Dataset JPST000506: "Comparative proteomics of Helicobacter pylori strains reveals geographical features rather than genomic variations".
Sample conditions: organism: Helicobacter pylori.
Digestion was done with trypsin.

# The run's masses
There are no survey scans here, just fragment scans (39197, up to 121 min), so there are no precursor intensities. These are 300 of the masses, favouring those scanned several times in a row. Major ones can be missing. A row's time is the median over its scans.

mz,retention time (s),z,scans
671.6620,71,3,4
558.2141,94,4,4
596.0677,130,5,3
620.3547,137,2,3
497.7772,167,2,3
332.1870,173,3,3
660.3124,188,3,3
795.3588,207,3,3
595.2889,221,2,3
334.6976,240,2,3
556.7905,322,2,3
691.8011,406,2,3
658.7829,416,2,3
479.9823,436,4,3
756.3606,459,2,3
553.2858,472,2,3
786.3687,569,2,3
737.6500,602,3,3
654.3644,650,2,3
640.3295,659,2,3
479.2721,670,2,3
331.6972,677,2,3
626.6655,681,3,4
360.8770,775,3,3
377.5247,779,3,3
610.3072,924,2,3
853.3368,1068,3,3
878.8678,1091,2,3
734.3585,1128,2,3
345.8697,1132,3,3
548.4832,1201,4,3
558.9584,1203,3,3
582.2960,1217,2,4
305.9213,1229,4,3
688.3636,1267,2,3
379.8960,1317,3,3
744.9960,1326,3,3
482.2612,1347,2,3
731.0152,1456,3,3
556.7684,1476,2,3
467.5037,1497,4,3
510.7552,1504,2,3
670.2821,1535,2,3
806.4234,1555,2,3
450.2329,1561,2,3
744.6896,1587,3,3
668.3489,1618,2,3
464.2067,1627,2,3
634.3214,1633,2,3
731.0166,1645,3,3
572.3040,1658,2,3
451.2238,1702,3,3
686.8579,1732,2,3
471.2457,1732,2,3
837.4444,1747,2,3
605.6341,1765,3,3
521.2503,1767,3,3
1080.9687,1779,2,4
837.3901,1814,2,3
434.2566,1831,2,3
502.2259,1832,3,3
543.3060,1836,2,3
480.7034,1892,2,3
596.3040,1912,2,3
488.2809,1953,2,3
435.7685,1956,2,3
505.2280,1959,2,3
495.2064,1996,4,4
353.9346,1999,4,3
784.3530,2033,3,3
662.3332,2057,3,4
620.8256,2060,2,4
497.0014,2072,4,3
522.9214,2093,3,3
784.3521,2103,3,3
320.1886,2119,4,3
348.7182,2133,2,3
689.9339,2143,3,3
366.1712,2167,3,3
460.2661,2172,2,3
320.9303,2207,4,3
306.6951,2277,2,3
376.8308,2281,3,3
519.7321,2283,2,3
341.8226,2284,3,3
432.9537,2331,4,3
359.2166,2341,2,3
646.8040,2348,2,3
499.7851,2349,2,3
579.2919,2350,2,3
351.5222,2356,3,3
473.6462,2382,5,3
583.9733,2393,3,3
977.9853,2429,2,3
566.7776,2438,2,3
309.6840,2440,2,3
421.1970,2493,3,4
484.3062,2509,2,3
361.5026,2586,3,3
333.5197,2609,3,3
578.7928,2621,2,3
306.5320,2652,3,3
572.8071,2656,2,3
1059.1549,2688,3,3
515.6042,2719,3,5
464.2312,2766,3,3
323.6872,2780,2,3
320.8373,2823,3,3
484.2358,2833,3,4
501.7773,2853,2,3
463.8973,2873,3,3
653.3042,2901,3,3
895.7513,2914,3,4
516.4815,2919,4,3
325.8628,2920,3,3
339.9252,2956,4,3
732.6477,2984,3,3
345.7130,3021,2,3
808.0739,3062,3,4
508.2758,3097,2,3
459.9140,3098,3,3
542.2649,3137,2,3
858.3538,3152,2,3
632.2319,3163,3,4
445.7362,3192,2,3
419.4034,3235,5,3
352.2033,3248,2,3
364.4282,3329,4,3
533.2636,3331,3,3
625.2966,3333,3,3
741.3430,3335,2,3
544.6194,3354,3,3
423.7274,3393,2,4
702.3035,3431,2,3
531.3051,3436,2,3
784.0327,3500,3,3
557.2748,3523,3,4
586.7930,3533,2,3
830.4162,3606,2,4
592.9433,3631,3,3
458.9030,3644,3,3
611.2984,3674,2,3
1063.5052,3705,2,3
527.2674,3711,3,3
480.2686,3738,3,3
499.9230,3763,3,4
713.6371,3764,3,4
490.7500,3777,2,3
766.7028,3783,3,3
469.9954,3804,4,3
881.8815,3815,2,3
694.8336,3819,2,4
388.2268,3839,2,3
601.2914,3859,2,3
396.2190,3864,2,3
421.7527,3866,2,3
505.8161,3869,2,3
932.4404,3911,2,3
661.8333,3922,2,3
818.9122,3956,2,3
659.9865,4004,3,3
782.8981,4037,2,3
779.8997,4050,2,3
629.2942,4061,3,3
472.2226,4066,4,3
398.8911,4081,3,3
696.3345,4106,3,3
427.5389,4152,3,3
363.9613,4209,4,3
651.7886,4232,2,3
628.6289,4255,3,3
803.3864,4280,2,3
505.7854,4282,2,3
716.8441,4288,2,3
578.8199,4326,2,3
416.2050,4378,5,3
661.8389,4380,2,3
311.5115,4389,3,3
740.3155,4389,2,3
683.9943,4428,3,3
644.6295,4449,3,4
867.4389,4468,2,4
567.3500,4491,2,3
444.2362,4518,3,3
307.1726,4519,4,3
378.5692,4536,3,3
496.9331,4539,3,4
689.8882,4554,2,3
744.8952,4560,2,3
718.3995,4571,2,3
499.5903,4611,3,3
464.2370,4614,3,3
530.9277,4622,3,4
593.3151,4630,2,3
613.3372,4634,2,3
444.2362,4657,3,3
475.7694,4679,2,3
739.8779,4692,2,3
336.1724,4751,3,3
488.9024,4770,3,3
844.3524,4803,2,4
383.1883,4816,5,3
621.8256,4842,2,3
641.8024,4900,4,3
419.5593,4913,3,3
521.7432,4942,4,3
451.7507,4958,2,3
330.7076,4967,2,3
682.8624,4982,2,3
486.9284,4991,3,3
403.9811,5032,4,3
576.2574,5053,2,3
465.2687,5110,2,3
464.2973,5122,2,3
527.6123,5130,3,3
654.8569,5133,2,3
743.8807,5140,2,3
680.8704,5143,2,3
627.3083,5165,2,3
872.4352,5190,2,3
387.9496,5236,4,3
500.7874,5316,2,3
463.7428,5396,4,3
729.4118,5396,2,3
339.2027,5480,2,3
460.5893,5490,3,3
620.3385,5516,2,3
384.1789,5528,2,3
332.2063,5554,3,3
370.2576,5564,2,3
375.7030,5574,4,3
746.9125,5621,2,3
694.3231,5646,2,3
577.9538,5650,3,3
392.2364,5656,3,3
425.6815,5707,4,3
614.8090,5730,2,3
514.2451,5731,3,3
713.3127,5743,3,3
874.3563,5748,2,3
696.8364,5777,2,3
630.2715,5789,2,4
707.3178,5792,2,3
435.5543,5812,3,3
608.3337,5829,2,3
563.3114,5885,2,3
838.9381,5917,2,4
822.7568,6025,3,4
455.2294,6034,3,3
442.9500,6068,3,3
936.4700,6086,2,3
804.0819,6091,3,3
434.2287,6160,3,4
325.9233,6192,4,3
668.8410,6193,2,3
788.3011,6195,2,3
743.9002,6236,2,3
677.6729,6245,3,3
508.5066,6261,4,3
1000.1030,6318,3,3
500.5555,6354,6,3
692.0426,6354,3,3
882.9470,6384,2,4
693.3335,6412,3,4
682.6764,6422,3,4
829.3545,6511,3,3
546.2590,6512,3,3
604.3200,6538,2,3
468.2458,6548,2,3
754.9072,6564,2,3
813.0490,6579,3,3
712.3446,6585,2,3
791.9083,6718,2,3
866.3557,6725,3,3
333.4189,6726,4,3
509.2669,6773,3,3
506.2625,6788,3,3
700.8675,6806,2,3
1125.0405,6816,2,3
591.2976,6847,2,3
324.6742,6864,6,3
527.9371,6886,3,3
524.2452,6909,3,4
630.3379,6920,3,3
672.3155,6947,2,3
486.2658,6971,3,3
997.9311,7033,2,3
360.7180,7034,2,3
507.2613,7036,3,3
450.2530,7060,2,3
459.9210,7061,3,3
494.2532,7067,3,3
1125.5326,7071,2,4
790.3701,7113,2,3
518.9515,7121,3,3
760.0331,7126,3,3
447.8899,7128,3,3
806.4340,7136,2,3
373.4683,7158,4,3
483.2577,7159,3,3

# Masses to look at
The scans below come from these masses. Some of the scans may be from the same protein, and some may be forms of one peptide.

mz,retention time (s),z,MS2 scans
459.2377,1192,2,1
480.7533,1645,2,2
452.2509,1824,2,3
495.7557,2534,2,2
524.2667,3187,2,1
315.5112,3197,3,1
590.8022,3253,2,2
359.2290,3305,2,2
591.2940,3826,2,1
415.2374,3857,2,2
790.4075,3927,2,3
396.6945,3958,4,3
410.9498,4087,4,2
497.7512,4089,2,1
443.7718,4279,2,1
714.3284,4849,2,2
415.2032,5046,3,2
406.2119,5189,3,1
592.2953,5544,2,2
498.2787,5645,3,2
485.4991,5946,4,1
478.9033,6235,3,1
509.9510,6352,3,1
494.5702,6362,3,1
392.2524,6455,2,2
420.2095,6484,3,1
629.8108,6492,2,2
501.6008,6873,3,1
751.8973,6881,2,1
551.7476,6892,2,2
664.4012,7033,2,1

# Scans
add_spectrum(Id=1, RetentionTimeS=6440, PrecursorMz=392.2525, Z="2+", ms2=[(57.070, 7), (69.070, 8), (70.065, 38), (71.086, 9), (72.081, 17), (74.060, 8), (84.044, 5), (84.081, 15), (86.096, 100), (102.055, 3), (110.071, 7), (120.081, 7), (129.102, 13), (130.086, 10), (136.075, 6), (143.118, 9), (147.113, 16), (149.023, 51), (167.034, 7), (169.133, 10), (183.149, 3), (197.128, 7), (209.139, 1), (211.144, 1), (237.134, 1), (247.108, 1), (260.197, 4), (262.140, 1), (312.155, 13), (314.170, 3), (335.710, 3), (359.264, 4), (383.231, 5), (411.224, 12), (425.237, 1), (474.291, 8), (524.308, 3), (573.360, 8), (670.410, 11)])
Best match: IPVDVLK
Certainty: weak, 60%
Lower-ranked matches: IPVDVIK (weak, 40%)
What each peak is (best match): 147.113 -> y1, 260.197 -> y2, 359.264 -> y3, 474.291 -> y4, 573.360 -> y5, 670.410 -> y6, 335.710 -> y6(2+), 211.144 -> b2, 425.237 -> b4, 524.308 -> b5, 129.102 -> y1-H2O, 130.086 -> y1-NH3, 183.149 -> a2, 169.133 -> int(PV-CO), 197.128 -> int(PV), 312.155 -> int(PVD), 314.170 -> int(VDV), 411.224 -> int(PVDV), 70.065 -> P immonium, 72.081 -> V immonium, 84.081 -> K-NH3 immonium, 86.096 -> L/I immonium

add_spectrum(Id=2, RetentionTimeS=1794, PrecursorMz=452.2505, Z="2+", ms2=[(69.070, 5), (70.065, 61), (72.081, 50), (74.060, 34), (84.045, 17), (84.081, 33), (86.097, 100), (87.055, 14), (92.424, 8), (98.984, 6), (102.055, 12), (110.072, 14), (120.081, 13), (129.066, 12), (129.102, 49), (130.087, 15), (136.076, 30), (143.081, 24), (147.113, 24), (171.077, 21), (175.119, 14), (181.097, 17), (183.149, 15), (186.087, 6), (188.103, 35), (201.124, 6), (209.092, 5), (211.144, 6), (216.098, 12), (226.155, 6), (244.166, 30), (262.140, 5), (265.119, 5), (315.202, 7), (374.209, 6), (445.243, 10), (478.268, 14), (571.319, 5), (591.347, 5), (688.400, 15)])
Best match: NTPIYAPK
Certainty: very strong, 99%
Lower-ranked matches: nothing close
What each peak is: 147.113 -> y1, 244.166 -> y2, 315.202 -> y3, 478.268 -> y4, 591.347 -> y5, 688.400 -> y6, 216.098 -> b2, 129.102 -> y1-H2O, 130.087 -> y1-NH3, 226.155 -> y2-H2O, 87.055 -> a1, 188.103 -> a2, 183.149 -> int(PI-CO), 211.144 -> int(PI), 374.209 -> int(PIY), 445.243 -> int(PIYA), 70.065 -> P immonium, 74.060 -> T immonium, 84.081 -> K-NH3 immonium, 86.097 -> L/I immonium, 136.076 -> Y immonium

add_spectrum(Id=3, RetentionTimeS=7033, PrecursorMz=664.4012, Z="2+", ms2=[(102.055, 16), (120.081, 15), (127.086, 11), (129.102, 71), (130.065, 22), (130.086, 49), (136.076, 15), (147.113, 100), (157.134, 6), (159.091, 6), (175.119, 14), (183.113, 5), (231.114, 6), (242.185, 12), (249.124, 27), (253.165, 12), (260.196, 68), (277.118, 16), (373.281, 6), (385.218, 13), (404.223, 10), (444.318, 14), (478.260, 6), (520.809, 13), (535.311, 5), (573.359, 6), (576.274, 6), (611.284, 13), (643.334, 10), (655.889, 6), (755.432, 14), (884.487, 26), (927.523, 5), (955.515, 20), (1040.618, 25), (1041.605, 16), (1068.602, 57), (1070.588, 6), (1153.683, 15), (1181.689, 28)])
Best match: LRDKLEEALLK
Certainty: very strong, 99%
Lower-ranked matches: nothing close
What each peak is: 147.113 -> y1, 260.196 -> y2, 373.281 -> y3, 444.318 -> y4, 573.359 -> y5, 385.218 -> b3, 755.432 -> b6, 884.487 -> b7, 955.515 -> b8, 478.260 -> b8(2+), 1068.602 -> b9, 1181.689 -> b10, 129.102 -> y1-H2O, 130.086 -> y1-NH3, 242.185 -> y2-H2O, 520.809 -> y9-H2O(2+), 253.165 -> b2-NH3, 927.523 -> a8, 655.889 -> precursor-NH3(2+), 102.055 -> E immonium

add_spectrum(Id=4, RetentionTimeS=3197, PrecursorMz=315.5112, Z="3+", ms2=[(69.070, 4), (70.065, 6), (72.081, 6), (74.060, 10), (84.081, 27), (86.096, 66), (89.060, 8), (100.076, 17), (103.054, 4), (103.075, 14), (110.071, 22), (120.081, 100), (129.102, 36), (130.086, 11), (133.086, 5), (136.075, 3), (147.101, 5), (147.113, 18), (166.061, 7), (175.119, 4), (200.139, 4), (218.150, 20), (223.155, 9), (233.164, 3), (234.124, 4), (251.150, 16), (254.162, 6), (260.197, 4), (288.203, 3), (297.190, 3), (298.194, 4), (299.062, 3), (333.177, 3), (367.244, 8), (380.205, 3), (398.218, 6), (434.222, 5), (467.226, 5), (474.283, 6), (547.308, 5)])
Best match: FIHITDAK
Certainty: very strong, 99%
Lower-ranked matches: nothing close
What each peak is: 147.113 -> y1, 74.060 -> y1(2+), 218.150 -> y2, 333.177 -> y3, 434.222 -> y4, 547.308 -> y5, 398.218 -> b3, 129.102 -> y1-H2O, 130.086 -> y1-NH3, 200.139 -> y2-H2O, 380.205 -> b3-H2O, 233.164 -> a2, 223.155 -> int(IH-CO), 251.150 -> int(IH), 467.226 -> int(HITD), 84.081 -> K-NH3 immonium, 86.096 -> L/I immonium, 110.071 -> H immonium, 120.081 -> F immonium

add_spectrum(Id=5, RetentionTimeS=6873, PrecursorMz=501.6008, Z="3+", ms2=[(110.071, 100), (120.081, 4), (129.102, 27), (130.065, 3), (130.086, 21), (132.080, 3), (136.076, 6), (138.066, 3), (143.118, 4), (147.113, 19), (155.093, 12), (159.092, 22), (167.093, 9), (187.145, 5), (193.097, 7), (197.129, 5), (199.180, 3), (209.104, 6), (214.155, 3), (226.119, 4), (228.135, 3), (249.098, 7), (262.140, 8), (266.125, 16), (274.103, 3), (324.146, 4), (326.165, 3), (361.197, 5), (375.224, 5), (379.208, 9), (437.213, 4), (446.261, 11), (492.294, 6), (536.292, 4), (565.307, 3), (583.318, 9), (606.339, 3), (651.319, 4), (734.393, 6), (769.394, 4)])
Best match: HQLLNQWHALDK
Certainty: very strong, 99%
Lower-ranked matches: nothing close
What each peak is: 147.113 -> y1, 262.140 -> y2, 375.224 -> y3, 446.261 -> y4, 583.318 -> y5, 769.394 -> y6, 266.125 -> b2, 379.208 -> b3, 492.294 -> b4, 606.339 -> b5, 734.393 -> b6, 129.102 -> y1-H2O, 130.086 -> y1-NH3, 565.307 -> y5-H2O, 249.098 -> b2-NH3, 361.197 -> b3-H2O, 209.104 -> int(HA), 228.135 -> int(LN), 324.146 -> int(WH), 437.213 -> int(HALD), 110.071 -> H immonium, 159.092 -> W immonium

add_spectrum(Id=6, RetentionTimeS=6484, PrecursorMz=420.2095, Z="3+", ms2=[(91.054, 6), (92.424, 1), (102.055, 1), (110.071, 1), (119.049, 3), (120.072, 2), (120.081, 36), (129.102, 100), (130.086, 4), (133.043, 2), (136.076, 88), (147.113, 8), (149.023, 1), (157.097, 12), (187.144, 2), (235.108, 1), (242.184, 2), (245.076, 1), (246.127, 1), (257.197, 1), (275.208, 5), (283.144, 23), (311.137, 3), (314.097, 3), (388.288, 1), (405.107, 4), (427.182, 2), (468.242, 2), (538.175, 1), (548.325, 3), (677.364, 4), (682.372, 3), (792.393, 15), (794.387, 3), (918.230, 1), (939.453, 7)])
Best match: GVYFDEC(+57.02)LKK
Certainty: very strong, 99%
Lower-ranked matches: nothing close
What each peak is: 147.113 -> y1, 275.208 -> y2, 388.288 -> y3, 548.325 -> y4, 677.364 -> y5, 792.393 -> y6, 939.453 -> y7, 157.097 -> b2, 130.086 -> y1-NH3, 257.197 -> y2-H2O, 129.102 -> a2, 242.184 -> int(LK), 245.076 -> int(DE), 283.144 -> int(YF-CO), 311.137 -> int(YF), 405.107 -> int(DEC(+57.02)), 102.055 -> E immonium, 120.081 -> F immonium, 133.043 -> C(cam) immonium, 136.076 -> Y immonium

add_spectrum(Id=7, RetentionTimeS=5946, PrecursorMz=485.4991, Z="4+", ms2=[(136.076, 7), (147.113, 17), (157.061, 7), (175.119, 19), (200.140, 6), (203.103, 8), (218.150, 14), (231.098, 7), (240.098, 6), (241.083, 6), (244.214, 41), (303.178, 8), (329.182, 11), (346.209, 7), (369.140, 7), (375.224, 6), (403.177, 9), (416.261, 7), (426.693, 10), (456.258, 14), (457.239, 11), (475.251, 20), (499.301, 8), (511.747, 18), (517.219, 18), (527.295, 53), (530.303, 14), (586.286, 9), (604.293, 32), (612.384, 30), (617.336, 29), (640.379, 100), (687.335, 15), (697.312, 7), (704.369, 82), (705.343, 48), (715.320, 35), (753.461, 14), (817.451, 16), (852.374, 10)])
Best match: RMDNPTHLGVITEEQAK
Certainty: very strong, 99%
Lower-ranked matches: nothing close
What each peak is: 147.113 -> y1, 218.150 -> y2, 346.209 -> y3, 475.251 -> y4, 604.293 -> y5, 705.343 -> y6, 403.177 -> b3, 517.219 -> b4, 715.320 -> b6, 852.374 -> b7, 426.693 -> b7(2+), 511.747 -> b9(2+), 200.140 -> y2-H2O, 329.182 -> y3-NH3, 457.239 -> y4-H2O, 586.286 -> y5-H2O, 687.335 -> y6-H2O, 697.312 -> b6-H2O
Probable second peptide in the scan: VRAEAIISSNIQR, charge 3, m/z 486.28; its peaks: 175.119 -> y1, 303.178 -> y2, 416.261 -> y3, 456.258 -> b4, 527.295 -> b5, 530.303 -> y4, 617.336 -> y5, 640.379 -> b6, 704.369 -> y6, 753.461 -> b7, 817.451 -> y7

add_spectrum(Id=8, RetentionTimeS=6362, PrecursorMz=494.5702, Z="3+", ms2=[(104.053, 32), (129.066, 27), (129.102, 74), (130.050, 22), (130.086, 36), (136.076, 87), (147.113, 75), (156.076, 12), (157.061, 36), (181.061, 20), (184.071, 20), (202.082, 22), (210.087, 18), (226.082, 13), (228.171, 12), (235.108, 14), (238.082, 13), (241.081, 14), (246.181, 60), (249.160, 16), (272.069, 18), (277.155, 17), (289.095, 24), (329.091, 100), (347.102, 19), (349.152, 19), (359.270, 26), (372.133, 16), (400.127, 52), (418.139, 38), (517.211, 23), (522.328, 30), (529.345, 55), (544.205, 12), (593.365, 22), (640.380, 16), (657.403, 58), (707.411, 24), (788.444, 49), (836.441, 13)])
Best match: EC(+57.02)GAVEENAYIVK
Certainty: very strong, 99%
Lower-ranked matches: nothing close
What each peak is: 147.113 -> y1, 246.181 -> y2, 522.328 -> y4, 593.365 -> y5, 707.411 -> y6, 347.102 -> b3, 418.139 -> b4, 517.211 -> b5, 129.102 -> y1-H2O, 130.086 -> y1-NH3, 228.171 -> y2-H2O, 272.069 -> b2-H2O, 329.091 -> b3-H2O, 400.127 -> b4-H2O, 129.066 -> int(GA), 235.108 -> int(AY), 249.160 -> int(YI-CO), 277.155 -> int(YI), 289.095 -> int(C(+57.02)GA), 349.152 -> int(NAY), 136.076 -> Y immonium

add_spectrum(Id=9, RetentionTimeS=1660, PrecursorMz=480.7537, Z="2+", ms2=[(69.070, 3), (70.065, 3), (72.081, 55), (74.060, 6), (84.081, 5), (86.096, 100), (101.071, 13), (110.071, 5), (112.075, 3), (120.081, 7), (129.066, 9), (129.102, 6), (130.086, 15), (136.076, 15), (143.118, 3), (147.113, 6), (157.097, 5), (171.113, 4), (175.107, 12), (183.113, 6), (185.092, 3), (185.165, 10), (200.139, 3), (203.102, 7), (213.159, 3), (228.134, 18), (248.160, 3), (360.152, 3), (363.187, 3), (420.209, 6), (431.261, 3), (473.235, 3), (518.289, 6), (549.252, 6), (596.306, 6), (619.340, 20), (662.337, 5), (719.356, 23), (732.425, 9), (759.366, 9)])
Best match: GAIGLEGSEK
Certainty: very strong, 99%
Lower-ranked matches: nothing close
What each peak is: 147.113 -> y1, 363.187 -> y3, 420.209 -> y4, 549.252 -> y5, 662.337 -> y6, 719.356 -> y7, 129.066 -> b2, 129.102 -> y1-H2O, 130.086 -> y1-NH3, 101.071 -> a2, 143.118 -> int(IG-CO), 171.113 -> int(IG), 84.081 -> K-NH3 immonium, 86.096 -> L/I immonium

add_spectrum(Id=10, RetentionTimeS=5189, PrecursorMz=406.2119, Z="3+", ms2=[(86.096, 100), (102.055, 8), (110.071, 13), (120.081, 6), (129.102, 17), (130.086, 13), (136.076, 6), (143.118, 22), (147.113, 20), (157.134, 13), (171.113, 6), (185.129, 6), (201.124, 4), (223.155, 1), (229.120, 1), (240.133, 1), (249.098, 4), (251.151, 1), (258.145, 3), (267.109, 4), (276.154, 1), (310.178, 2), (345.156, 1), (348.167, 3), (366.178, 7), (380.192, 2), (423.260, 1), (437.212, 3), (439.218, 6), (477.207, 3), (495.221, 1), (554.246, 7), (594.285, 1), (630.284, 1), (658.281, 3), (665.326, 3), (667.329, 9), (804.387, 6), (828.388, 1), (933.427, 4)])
Best match: LAVEHLDYEK
Certainty: very strong, 99%
Lower-ranked matches: nothing close
What each peak is: 147.113 -> y1, 276.154 -> y2, 439.218 -> y3, 554.246 -> y4, 667.329 -> y5, 804.387 -> y6, 933.427 -> y7, 185.129 -> b2, 129.102 -> y1-H2O, 130.086 -> y1-NH3, 258.145 -> y2-H2O, 157.134 -> a2, 143.118 -> int(AV-CO), 171.113 -> int(AV), 201.124 -> int(VE-CO), 223.155 -> int(HL-CO), 229.120 -> int(VE), 249.098 -> int(EH-H2O), 251.151 -> int(HL), 267.109 -> int(EH), 348.167 -> int(VEH-H2O), 366.178 -> int(VEH), 380.192 -> int(EHL), 437.212 -> int(AVEH), 495.221 -> int(EHLD), 86.096 -> L/I immonium, 102.055 -> E immonium, 110.071 -> H immonium, 136.076 -> Y immonium

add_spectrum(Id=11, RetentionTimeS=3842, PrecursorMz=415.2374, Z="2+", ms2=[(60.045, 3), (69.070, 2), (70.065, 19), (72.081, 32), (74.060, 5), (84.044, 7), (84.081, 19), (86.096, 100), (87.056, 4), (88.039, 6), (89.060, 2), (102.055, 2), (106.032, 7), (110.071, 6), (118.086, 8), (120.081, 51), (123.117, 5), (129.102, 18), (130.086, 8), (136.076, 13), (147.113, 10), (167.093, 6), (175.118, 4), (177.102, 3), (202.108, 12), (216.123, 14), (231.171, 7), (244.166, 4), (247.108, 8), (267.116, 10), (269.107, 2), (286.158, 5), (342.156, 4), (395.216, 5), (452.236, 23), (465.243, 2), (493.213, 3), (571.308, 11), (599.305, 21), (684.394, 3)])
Best match: RTHGFLV
Certainty: strong, 90%
Lower-ranked matches: nothing close
What each peak is: 118.086 -> y1, 231.171 -> y2, 395.216 -> b3, 452.236 -> b4, 599.305 -> b5, 571.308 -> a5, 342.156 -> int(HGF), 72.081 -> V immonium, 74.060 -> T immonium, 86.096 -> L/I immonium, 110.071 -> H immonium, 120.081 -> F immonium

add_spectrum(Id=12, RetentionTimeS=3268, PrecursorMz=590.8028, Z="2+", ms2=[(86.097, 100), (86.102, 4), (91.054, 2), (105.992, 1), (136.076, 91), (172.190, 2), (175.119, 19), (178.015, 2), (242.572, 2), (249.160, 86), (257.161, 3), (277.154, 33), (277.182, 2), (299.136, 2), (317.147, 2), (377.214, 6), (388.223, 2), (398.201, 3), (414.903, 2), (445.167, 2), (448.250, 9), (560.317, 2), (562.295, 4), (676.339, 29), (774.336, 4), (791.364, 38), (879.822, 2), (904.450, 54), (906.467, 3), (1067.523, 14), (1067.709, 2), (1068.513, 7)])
Best match: IYLDNNATTR
Certainty: very strong, 99%
Lower-ranked matches: nothing close
What each peak is: 175.119 -> y1, 377.214 -> y3, 448.250 -> y4, 562.295 -> y5, 676.339 -> y6, 791.364 -> y7, 904.450 -> y8, 277.154 -> b2, 774.336 -> y7-NH3, 249.160 -> a2, 86.097 -> L/I immonium, 136.076 -> Y immonium

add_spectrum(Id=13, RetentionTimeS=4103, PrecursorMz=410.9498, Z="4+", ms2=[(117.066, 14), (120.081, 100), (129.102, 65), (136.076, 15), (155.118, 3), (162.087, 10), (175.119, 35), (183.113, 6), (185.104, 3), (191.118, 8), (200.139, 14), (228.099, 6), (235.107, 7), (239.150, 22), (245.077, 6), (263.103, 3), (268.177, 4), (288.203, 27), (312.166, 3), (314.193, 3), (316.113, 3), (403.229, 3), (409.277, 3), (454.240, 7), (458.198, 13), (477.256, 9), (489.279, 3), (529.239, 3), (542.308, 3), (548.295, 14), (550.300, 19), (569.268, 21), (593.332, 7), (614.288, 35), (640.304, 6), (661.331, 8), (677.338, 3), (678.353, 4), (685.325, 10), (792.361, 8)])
Best match: (+57.02)-VREGDAFDEAYRR
Certainty: very weak, 20%
Lower-ranked matches: VRE(+57.02)GDAFDEAYRR (very weak, 10%); VREGD(+57.02)AFDEAYRR (very weak, 5%)
What each peak is (best match): 175.119 -> y1, 614.288 -> b5, 685.325 -> b6, 314.193 -> y2-NH3, 477.256 -> y3-NH3, 548.295 -> y4-NH3, 677.338 -> y5-NH3, 792.361 -> y6-NH3, 129.102 -> a1, 235.107 -> int(AY), 245.077 -> int(DE), 263.103 -> int(FD), 316.113 -> int(DEA), 458.198 -> int(REGD), 120.081 -> F immonium, 136.076 -> Y immonium

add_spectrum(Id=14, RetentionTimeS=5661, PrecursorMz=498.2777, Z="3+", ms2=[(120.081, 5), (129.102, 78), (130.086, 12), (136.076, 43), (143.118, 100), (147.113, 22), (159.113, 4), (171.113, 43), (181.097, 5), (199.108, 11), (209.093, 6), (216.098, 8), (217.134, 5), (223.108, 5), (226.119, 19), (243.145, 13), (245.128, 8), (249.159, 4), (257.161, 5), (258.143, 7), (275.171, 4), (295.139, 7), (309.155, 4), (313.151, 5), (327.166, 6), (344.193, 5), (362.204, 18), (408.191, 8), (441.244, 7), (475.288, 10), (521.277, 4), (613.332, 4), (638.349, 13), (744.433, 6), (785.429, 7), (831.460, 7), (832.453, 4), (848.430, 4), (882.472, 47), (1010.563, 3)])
Best match: AVPTNKPFYLSQK
Certainty: very strong, 99%
Lower-ranked matches: nothing close
What each peak is: 147.113 -> y1, 275.171 -> y2, 362.204 -> y3, 475.288 -> y4, 638.349 -> y5, 882.472 -> y7, 1010.563 -> y8, 613.332 -> y10(2+), 171.113 -> b2, 129.102 -> y1-H2O, 130.086 -> y1-NH3, 257.161 -> y2-H2O, 258.143 -> y2-NH3, 344.193 -> y3-H2O, 143.118 -> a2, 181.097 -> int(PT-H2O), 199.108 -> int(PT), 216.098 -> int(TN), 217.134 -> int(PF-CO), 243.145 -> int(NK), 245.128 -> int(PF), 295.139 -> int(PTN-H2O), 313.151 -> int(PTN), 408.191 -> int(PFY), 441.244 -> int(PTNK), 521.277 -> int(PFYL), 120.081 -> F immonium, 136.076 -> Y immonium

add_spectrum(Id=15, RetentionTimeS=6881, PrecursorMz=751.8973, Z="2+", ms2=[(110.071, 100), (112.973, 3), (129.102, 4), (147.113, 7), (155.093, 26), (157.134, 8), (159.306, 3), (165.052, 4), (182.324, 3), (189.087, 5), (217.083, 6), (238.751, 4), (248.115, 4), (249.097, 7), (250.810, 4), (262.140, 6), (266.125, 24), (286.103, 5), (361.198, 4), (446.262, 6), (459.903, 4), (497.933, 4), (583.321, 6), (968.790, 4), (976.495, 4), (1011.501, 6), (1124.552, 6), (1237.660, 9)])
Same neutral mass as scan 5, in a different charge state and at about the same time. The peaks in common include that scan's b2, y1, y2, y4 and y5.
Best match: HQLLNQWHALDK
Certainty: very strong, 99%
Lower-ranked matches: nothing close
What each peak is: 147.113 -> y1, 262.140 -> y2, 446.262 -> y4, 583.321 -> y5, 1011.501 -> y8, 1237.660 -> y10, 266.125 -> b2, 129.102 -> y1-H2O, 248.115 -> b2-H2O, 249.097 -> b2-NH3, 361.198 -> b3-H2O, 110.071 -> H immonium

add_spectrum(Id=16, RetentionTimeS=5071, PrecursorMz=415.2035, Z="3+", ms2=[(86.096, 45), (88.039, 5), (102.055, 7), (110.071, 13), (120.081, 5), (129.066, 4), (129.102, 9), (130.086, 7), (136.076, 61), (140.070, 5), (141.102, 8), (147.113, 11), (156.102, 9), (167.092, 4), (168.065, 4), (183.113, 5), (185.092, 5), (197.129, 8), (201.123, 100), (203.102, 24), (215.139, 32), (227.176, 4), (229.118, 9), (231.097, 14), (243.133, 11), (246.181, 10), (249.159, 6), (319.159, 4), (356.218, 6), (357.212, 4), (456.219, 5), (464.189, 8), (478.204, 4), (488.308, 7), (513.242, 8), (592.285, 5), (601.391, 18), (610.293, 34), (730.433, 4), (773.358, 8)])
Best match: DIEIYPGHGDK
Certainty: very strong, 99%
Lower-ranked matches: nothing close
What each peak is: 147.113 -> y1, 319.159 -> y3, 456.219 -> y4, 513.242 -> y5, 610.293 -> y6, 773.358 -> y7, 229.118 -> b2, 129.102 -> y1-H2O, 130.086 -> y1-NH3, 592.285 -> y6-H2O, 88.039 -> a1, 201.123 -> a2, 215.139 -> int(IE-CO), 243.133 -> int(IE), 356.218 -> int(IEI), 464.189 -> int(PGHGD), 86.096 -> L/I immonium, 102.055 -> E immonium, 110.071 -> H immonium, 136.076 -> Y immonium

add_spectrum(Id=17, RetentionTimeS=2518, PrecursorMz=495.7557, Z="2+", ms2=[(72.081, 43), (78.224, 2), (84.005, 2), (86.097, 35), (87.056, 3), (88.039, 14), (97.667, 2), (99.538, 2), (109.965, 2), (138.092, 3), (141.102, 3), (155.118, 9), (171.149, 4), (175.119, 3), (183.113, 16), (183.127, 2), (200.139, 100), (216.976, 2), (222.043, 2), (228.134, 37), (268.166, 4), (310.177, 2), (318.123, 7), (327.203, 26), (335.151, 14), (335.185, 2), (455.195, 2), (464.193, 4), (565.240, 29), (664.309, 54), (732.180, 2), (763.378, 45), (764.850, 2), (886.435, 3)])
Best match: NLVVTEC(+57.02)R
Certainty: very strong, 99%
Lower-ranked matches: nothing close
What each peak is: 175.119 -> y1, 335.151 -> y2, 464.193 -> y3, 565.240 -> y4, 664.309 -> y5, 763.378 -> y6, 228.134 -> b2, 327.203 -> b3, 318.123 -> y2-NH3, 310.177 -> b3-NH3, 87.056 -> a1, 200.139 -> a2, 72.081 -> V immonium, 86.097 -> L/I immonium

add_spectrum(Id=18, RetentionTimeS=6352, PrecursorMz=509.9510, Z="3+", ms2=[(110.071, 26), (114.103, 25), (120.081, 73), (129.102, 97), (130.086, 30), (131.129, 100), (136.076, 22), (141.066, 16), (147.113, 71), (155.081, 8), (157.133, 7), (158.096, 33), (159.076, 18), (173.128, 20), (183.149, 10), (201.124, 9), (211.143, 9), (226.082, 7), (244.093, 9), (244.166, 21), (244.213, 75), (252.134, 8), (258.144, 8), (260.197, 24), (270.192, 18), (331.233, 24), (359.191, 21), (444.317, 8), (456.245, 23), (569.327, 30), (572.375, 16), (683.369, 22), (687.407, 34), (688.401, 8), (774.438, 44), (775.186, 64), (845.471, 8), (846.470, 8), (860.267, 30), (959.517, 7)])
Best match: KETPLNASDQLALK
Certainty: very strong, 99%
Lower-ranked matches: nothing close
What each peak is: 147.113 -> y1, 260.197 -> y2, 331.233 -> y3, 444.317 -> y4, 572.375 -> y5, 687.407 -> y6, 774.438 -> y7, 845.471 -> y8, 959.517 -> y9, 258.144 -> b2, 359.191 -> b3, 456.245 -> b4, 569.327 -> b5, 683.369 -> b6, 129.102 -> y1-H2O, 130.086 -> y1-NH3, 846.470 -> y8 iso1

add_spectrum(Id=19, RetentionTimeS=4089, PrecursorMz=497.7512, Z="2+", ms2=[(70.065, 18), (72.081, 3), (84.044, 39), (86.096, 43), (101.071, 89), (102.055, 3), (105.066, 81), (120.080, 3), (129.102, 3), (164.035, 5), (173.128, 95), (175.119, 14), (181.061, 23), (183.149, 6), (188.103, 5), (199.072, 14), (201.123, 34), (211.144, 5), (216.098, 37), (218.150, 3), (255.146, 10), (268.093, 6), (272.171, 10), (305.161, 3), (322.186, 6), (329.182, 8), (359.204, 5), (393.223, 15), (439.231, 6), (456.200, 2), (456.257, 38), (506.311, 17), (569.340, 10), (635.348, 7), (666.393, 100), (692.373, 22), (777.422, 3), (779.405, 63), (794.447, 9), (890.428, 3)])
Best match: SQSGELAFR
Certainty: very strong, 99%
Lower-ranked matches: nothing close
What each peak is: 175.119 -> y1, 322.186 -> y2, 393.223 -> y3, 506.311 -> y4, 635.348 -> y5, 692.373 -> y6, 779.405 -> y7, 216.098 -> b2, 305.161 -> y2-NH3, 890.428 -> y8-NH3, 199.072 -> b2-NH3, 188.103 -> a2, 84.044 -> E-H2O immonium, 86.096 -> L/I immonium, 101.071 -> Q immonium, 102.055 -> E immonium, 120.080 -> F immonium

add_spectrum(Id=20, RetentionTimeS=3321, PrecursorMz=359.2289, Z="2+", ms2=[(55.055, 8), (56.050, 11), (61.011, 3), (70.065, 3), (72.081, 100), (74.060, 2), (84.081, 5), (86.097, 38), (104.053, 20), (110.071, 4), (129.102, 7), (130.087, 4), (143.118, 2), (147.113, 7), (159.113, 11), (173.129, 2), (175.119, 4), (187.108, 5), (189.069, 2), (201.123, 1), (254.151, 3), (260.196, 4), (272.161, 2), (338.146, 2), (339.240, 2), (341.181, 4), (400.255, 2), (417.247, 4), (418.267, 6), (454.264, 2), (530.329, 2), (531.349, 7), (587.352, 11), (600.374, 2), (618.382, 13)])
Best match: VSLGTIK
Certainty: strong, 90%
Lower-ranked matches: nothing close
What each peak is: 147.113 -> y1, 260.196 -> y2, 418.267 -> y4, 531.349 -> y5, 618.382 -> y6, 187.108 -> b2, 129.102 -> y1-H2O, 130.087 -> y1-NH3, 400.255 -> y4-H2O, 201.123 -> y4-NH3(2+), 600.374 -> y6-H2O, 159.113 -> a2, 254.151 -> int(LGT-H2O), 272.161 -> int(LGT), 72.081 -> V immonium, 74.060 -> T immonium, 84.081 -> K-NH3 immonium, 86.097 -> L/I immonium

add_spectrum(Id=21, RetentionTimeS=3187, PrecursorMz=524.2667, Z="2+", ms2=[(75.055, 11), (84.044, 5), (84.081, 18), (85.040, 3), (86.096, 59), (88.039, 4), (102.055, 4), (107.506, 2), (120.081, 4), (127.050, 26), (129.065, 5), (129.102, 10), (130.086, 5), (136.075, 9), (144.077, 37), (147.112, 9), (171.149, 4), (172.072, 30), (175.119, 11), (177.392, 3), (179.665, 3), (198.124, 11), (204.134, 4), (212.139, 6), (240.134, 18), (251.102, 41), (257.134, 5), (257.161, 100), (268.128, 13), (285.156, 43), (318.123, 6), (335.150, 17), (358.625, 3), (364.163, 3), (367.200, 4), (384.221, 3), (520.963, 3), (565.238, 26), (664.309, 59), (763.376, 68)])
Against scan 17, this peptide measures about 57.02 Da heavier. Shared peaks include that scan's y1, y2, y4, y5 and y6. Shifted by that mass: that scan's b2 to 285.156, b3 to 384.221.
Best match: (+57.02)-NLVVTEC(+57.02)R
Certainty: moderate, 80%
Lower-ranked matches: nothing close
What each peak is: 175.119 -> y1, 335.150 -> y2, 565.238 -> y4, 664.309 -> y5, 763.376 -> y6, 172.072 -> b1, 285.156 -> b2, 384.221 -> b3, 318.123 -> y2-NH3, 268.128 -> b2-NH3, 367.200 -> b3-NH3, 144.077 -> a1, 257.161 -> a2, 84.044 -> E-H2O immonium, 86.096 -> L/I immonium, 102.055 -> E immonium

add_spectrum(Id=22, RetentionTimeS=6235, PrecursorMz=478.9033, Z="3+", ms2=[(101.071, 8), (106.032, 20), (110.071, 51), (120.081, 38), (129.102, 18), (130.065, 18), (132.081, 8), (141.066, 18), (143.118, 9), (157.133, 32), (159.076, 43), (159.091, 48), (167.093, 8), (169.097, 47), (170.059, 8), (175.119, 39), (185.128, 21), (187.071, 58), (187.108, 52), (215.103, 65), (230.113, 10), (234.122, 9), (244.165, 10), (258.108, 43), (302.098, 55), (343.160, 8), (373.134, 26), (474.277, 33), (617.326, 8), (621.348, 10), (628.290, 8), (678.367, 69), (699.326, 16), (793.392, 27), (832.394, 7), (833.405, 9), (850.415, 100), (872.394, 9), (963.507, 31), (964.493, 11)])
Best match: VDADALGDGFGNKR
Certainty: very strong, 99%
Lower-ranked matches: nothing close
What each peak is: 175.119 -> y1, 474.277 -> y4, 621.348 -> y5, 678.367 -> y6, 793.392 -> y7, 850.415 -> y8, 963.507 -> y9, 215.103 -> b2, 187.108 -> a2, 157.133 -> int(AL-CO), 159.076 -> int(DA-CO), 185.128 -> int(AL), 187.071 -> int(DA), 258.108 -> int(ADA), 302.098 -> int(DAD), 343.160 -> int(LGDG), 373.134 -> int(DADA), 120.081 -> F immonium

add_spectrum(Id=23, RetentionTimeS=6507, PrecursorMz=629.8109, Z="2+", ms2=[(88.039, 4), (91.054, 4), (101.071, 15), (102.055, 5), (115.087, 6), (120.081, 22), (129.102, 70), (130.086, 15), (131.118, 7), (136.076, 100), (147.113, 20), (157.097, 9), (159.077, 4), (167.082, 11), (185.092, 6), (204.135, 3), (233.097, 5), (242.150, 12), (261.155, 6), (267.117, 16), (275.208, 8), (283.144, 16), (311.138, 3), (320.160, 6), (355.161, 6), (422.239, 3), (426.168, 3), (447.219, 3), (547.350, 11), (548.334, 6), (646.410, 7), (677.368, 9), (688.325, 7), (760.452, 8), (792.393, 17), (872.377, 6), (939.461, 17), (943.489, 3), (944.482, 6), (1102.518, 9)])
Same neutral mass as scan 6, at another charge and at about the same time. Recurring here: that scan's b2, y1, y2, y5, y6 and y7.
Best match: GVYFDEC(+57.02)LKK
Certainty: very strong, 99%
Lower-ranked matches: nothing close
What each peak is: 147.113 -> y1, 275.208 -> y2, 677.368 -> y5, 792.393 -> y6, 939.461 -> y7, 1102.518 -> y8, 157.097 -> b2, 320.160 -> b3, 130.086 -> y1-NH3, 129.102 -> a2, 283.144 -> int(YF-CO), 311.138 -> int(YF), 426.168 -> int(YFD), 88.039 -> D immonium, 102.055 -> E immonium, 120.081 -> F immonium, 136.076 -> Y immonium

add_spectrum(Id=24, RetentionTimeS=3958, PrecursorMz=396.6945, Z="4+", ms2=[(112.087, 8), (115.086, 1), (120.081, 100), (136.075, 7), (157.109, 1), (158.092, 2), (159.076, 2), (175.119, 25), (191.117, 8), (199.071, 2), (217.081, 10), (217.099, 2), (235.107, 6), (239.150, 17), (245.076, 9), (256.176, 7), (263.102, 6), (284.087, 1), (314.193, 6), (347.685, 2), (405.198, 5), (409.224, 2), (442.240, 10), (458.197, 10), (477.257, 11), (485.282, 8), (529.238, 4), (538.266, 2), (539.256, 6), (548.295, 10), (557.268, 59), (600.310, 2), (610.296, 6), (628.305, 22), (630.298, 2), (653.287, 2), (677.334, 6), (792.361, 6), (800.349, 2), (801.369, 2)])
Best match: VREGDAFDEAYRR
Certainty: very strong, 99%
Lower-ranked matches: nothing close
What each peak is: 175.119 -> y1, 347.685 -> y5(2+), 405.198 -> y6(2+), 256.176 -> b2, 442.240 -> b4, 557.268 -> b5, 628.305 -> b6, 157.109 -> y1-H2O, 158.092 -> y1-NH3, 314.193 -> y2-NH3, 477.257 -> y3-NH3, 548.295 -> y4-NH3, 677.334 -> y5-NH3, 792.361 -> y6-NH3, 239.150 -> b2-NH3, 120.081 -> b2-NH3(2+), 539.256 -> b5-H2O, 610.296 -> b6-H2O, 600.310 -> a6, 217.081 -> int(DE-CO), 235.107 -> int(AY), 245.076 -> int(DE), 263.102 -> int(FD), 458.197 -> int(REGD), 112.087 -> R-NH3 immonium, 136.075 -> Y immonium

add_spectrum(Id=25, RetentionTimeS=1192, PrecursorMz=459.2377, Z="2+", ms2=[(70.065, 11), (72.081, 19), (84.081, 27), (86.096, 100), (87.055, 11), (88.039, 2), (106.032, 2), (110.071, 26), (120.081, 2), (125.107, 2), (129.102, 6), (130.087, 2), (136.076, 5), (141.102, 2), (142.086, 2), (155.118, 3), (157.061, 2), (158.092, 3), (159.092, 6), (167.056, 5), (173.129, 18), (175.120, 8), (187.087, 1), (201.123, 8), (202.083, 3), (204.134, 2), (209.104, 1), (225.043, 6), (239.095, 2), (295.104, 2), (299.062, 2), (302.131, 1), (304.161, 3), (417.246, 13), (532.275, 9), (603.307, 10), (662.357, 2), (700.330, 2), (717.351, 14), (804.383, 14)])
Best match: LSNADLER
Certainty: very strong, 99%
Lower-ranked matches: nothing close
What each peak is: 175.120 -> y1, 304.161 -> y2, 417.246 -> y3, 532.275 -> y4, 603.307 -> y5, 717.351 -> y6, 804.383 -> y7, 201.123 -> b2, 158.092 -> y1-NH3, 700.330 -> y6-NH3, 173.129 -> a2, 202.083 -> int(SN), 86.096 -> L/I immonium, 87.055 -> N immonium, 88.039 -> D immonium

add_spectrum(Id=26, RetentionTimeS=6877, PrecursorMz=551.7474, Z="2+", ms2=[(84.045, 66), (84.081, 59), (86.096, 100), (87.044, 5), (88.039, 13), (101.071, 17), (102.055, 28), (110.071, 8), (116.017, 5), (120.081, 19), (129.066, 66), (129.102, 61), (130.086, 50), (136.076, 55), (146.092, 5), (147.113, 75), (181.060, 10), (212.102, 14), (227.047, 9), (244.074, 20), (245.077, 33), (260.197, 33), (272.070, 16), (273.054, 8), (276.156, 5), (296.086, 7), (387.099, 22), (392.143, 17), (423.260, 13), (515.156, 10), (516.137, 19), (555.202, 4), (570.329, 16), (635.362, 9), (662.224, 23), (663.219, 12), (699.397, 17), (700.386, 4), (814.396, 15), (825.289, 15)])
Best match: QC(+57.02)DEFYIK
Certainty: very strong, 99%
Lower-ranked matches: nothing close
What each peak is: 147.113 -> y1, 260.197 -> y2, 423.260 -> y3, 570.329 -> y4, 814.396 -> y6, 129.102 -> y1-H2O, 130.086 -> y1-NH3, 272.070 -> b2-NH3, 387.099 -> b3-NH3, 515.156 -> b4-H2O, 516.137 -> b4-NH3, 662.224 -> b5-H2O, 825.289 -> b6-H2O, 101.071 -> a1, 245.077 -> int(DE), 392.143 -> int(DEF), 84.045 -> E-H2O immonium, 84.081 -> K-NH3 immonium, 86.096 -> L/I immonium, 88.039 -> D immonium, 102.055 -> E immonium, 120.081 -> F immonium, 136.076 -> Y immonium

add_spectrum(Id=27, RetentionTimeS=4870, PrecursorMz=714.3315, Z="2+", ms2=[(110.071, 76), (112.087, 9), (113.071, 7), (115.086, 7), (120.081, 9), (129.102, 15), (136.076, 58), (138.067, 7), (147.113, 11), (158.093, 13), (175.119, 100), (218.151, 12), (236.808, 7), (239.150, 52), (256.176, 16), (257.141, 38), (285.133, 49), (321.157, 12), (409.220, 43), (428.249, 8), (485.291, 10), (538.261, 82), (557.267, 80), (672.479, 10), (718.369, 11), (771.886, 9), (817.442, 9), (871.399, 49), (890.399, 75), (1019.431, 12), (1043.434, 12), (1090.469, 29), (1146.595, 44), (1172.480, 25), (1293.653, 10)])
Against scan 24, the neutral mass is about 156.10 Da lighter. The peaks in common include that scan's b2, b5 and y1.
Best match: VREGDAFDEAYR
Certainty: very strong, 99%
Lower-ranked matches: nothing close
What each peak is: 175.119 -> y1, 409.220 -> y3, 538.261 -> y4, 871.399 -> y7, 1043.434 -> y9, 1172.480 -> y10, 256.176 -> b2, 557.267 -> b5, 890.399 -> b8, 1019.431 -> b9, 1090.469 -> b10, 158.093 -> y1-NH3, 321.157 -> y2-NH3, 239.150 -> b2-NH3, 112.087 -> R-NH3 immonium, 120.081 -> F immonium, 136.076 -> Y immonium

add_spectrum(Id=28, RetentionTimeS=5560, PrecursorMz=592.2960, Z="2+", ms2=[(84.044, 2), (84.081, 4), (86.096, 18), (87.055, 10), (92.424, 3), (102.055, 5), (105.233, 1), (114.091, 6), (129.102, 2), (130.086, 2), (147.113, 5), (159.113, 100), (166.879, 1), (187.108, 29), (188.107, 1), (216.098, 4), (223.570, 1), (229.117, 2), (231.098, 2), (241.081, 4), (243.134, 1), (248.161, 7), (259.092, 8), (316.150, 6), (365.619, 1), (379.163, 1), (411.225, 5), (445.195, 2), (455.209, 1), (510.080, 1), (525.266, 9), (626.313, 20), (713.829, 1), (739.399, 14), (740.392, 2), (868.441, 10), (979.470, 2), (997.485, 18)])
Best match: SVEEITNYTK
Certainty: very strong, 99%
Lower-ranked matches: nothing close
What each peak is: 147.113 -> y1, 248.161 -> y2, 411.225 -> y3, 525.266 -> y4, 626.313 -> y5, 739.399 -> y6, 868.441 -> y7, 997.485 -> y8, 187.108 -> b2, 316.150 -> b3, 445.195 -> b4, 129.102 -> y1-H2O, 130.086 -> y1-NH3, 979.470 -> y8-H2O, 159.113 -> a2, 216.098 -> int(TN), 229.117 -> int(VE), 231.098 -> int(EE-CO), 241.081 -> int(EE-H2O), 243.134 -> int(EI), 259.092 -> int(EE), 379.163 -> int(TNY), 84.044 -> E-H2O immonium, 84.081 -> K-NH3 immonium, 86.096 -> L/I immonium, 87.055 -> N immonium, 102.055 -> E immonium

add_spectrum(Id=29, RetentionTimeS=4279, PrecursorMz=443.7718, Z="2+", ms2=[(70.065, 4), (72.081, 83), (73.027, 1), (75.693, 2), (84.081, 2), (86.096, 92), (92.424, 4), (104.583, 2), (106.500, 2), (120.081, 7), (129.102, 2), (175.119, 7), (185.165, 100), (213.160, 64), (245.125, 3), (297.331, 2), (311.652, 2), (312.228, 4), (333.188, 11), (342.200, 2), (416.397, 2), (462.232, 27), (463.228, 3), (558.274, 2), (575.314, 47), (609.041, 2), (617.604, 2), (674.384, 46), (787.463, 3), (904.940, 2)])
Best match: VLVIEASR
Certainty: very strong, 99%
Lower-ranked matches: nothing close
What each peak is: 175.119 -> y1, 333.188 -> y3, 462.232 -> y4, 575.314 -> y5, 674.384 -> y6, 787.463 -> y7, 213.160 -> b2, 312.228 -> b3, 245.125 -> y2-NH3, 185.165 -> a2, 342.200 -> int(VIE), 72.081 -> V immonium, 86.096 -> L/I immonium

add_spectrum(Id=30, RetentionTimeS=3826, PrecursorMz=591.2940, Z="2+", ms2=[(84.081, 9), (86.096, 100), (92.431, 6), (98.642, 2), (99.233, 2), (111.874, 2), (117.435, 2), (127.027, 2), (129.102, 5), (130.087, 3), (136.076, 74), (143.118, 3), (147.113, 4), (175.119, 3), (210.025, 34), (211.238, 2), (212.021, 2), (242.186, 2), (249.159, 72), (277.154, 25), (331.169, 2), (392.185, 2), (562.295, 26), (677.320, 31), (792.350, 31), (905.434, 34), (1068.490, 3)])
Relative to scan 12, the neutral mass is about 0.98 Da heavier. Recurring here: that scan's b2, y1 and y5. Shifted by that mass: scan 12's y6 to 677.320, y7 to 792.350, y8 to 905.434.
Best match: IYLDN(+0.98)NATTR
Certainty: very strong, 98%
Lower-ranked matches: nothing close
What each peak is: 175.119 -> y1, 562.295 -> y5, 677.320 -> y6, 792.350 -> y7, 905.434 -> y8, 1068.490 -> y9, 277.154 -> b2, 249.159 -> a2, 86.096 -> L/I immonium, 136.076 -> Y immonium

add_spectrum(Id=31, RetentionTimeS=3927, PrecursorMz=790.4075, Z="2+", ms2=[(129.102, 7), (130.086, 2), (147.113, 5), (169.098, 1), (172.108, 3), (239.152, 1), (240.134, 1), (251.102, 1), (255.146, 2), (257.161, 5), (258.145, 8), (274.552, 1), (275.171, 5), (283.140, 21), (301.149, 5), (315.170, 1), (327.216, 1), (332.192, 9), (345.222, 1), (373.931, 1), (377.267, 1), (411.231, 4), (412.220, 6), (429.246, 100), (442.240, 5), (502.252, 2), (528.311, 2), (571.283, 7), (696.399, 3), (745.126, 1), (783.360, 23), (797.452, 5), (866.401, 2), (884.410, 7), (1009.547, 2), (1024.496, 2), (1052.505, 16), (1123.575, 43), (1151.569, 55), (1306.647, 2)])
Best match: GLRDEPDTPAVPGQK
Certainty: very strong, 99%
Lower-ranked matches: nothing close
What each peak is: 147.113 -> y1, 275.171 -> y2, 332.192 -> y3, 429.246 -> y4, 528.311 -> y5, 696.399 -> y7, 797.452 -> y8, 327.216 -> b3, 442.240 -> b4, 571.283 -> b5, 783.360 -> b7, 884.410 -> b8, 1052.505 -> b10, 1151.569 -> b11, 129.102 -> y1-H2O, 130.086 -> y1-NH3, 257.161 -> y2-H2O, 258.145 -> y2-NH3, 315.170 -> y3-NH3, 412.220 -> y4-NH3, 866.401 -> b8-H2O, 1123.575 -> a11, 169.098 -> int(PA), 283.140 -> int(PGQ)

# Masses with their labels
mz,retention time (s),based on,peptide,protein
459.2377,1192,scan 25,LSNADLER,Transketolase (A0AAE5NZV5)
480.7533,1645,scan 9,GAIGLEGSEK,Transketolase (A0AAE5NZV5)
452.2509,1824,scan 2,NTPIYAPK,Metallo-hydrolase (A0AAD1DAY1)
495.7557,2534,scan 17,NLVVTEC(+57.02)R,rpsU
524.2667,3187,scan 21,(+57.02)-NLVVTEC(+57.02)R (uncertain),"rpsU, if the peptide is right"
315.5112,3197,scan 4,FIHITDAK,Periplasmic protein (A0ABD7CCC4)
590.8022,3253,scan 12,IYLDNNATTR,iscS
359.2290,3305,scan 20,VSLGTIK,Nitrogen fixation protein NifU (A0A7K1NYC8)
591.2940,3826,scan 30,IYLDN(+0.98)NATTR,iscS
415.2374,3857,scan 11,RTHGFLV,rpmH
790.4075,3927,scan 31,GLRDEPDTPAVPGQK,Nitrogen fixation protein NifU (A0A7K1NYC8)
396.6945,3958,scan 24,VREGDAFDEAYRR,rpsU
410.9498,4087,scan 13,(+57.02)-VREGDAFDEAYRR (only a guess),"rpsU, if the peptide is right"
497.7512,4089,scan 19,SQSGELAFR,Nitrogen fixation protein NifU (A0A7K1NYC8)
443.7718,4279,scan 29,VLVIEASR,Transketolase (A0AAE5NZV5)
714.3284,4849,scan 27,VREGDAFDEAYR,rpsU
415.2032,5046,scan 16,DIEIYPGHGDK,Metallo-hydrolase (A0AAD1DAY1)
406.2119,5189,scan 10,LAVEHLDYEK,iscS
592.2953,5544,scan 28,SVEEITNYTK,Nitrogen fixation protein NifU (A0A7K1NYC8)
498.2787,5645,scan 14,AVPTNKPFYLSQK,Lipoprotein (A0A7K1NZ19)
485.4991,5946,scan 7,RMDNPTHLGVITEEQAK,Nitrogen fixation protein NifU (A0A7K1NYC8)
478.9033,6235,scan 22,VDADALGDGFGNKR,Mechanosensitive ion channel family protein (A0A1Q9JBC8)
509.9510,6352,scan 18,KETPLNASDQLALK,Flagellar hook-length control protein (A0A1Q9JC78)
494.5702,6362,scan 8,EC(+57.02)GAVEENAYIVK,Metallo-hydrolase (A0AAD1DAY1)
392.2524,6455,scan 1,IPVDVLK (I or L uncertain),iscS
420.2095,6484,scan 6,GVYFDEC(+57.02)LKK,iscS
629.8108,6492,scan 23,GVYFDEC(+57.02)LKK,iscS
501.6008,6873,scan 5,HQLLNQWHALDK,Mechanosensitive ion channel family protein (A0A1Q9JBC8)
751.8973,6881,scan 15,HQLLNQWHALDK,Mechanosensitive ion channel family protein (A0A1Q9JBC8)
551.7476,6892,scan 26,QC(+57.02)DEFYIK,cag alpha
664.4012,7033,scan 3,LRDKLEEALLK,iscS

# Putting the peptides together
- Scans 1, 3, 6, 10, 12, 23 and 30: 5 peptides of Cysteine desulfurase IscS (iscS, Q9ZML2). These scans cover residues 5-14, 83-92, 188-194, 256-265 and 271-281 of its 387 residues.
- Scans 2, 8 and 16: 3 peptides of Metallo-hydrolase (HPATCC43504_01010, A0AAD1DAY1). These scans cover residues 7-19, 70-77 and 177-187 of its 205 residues.
- Scans 5, 15 and 22: 2 peptides of Mechanosensitive ion channel family protein (BIZ48_00830, A0A1Q9JBC8). These scans cover residues 163-174 and 507-520 of its 523 residues.
- Scans 7, 19, 20, 28 and 31: 5 peptides of Nitrogen fixation protein NifU (F7218_00595, A0A7K1NYC8). These scans cover residues 22-38, 114-128, 166-172, 182-191 and 235-243 of its 326 residues.
- Scans 9, 25 and 29: 3 peptides of Transketolase (BB406_02170, A0AAE5NZV5). These scans cover residues 3-10, 251-260 and 587-594 of its 641 residues.
- Scans 17, 24 and 27: 3 peptides of Small ribosomal subunit protein bS21 (rpsU, P56028). These scans cover residues 6-18 and 26-33 of its 70 residues. Scans 13 and 21 may belong here too.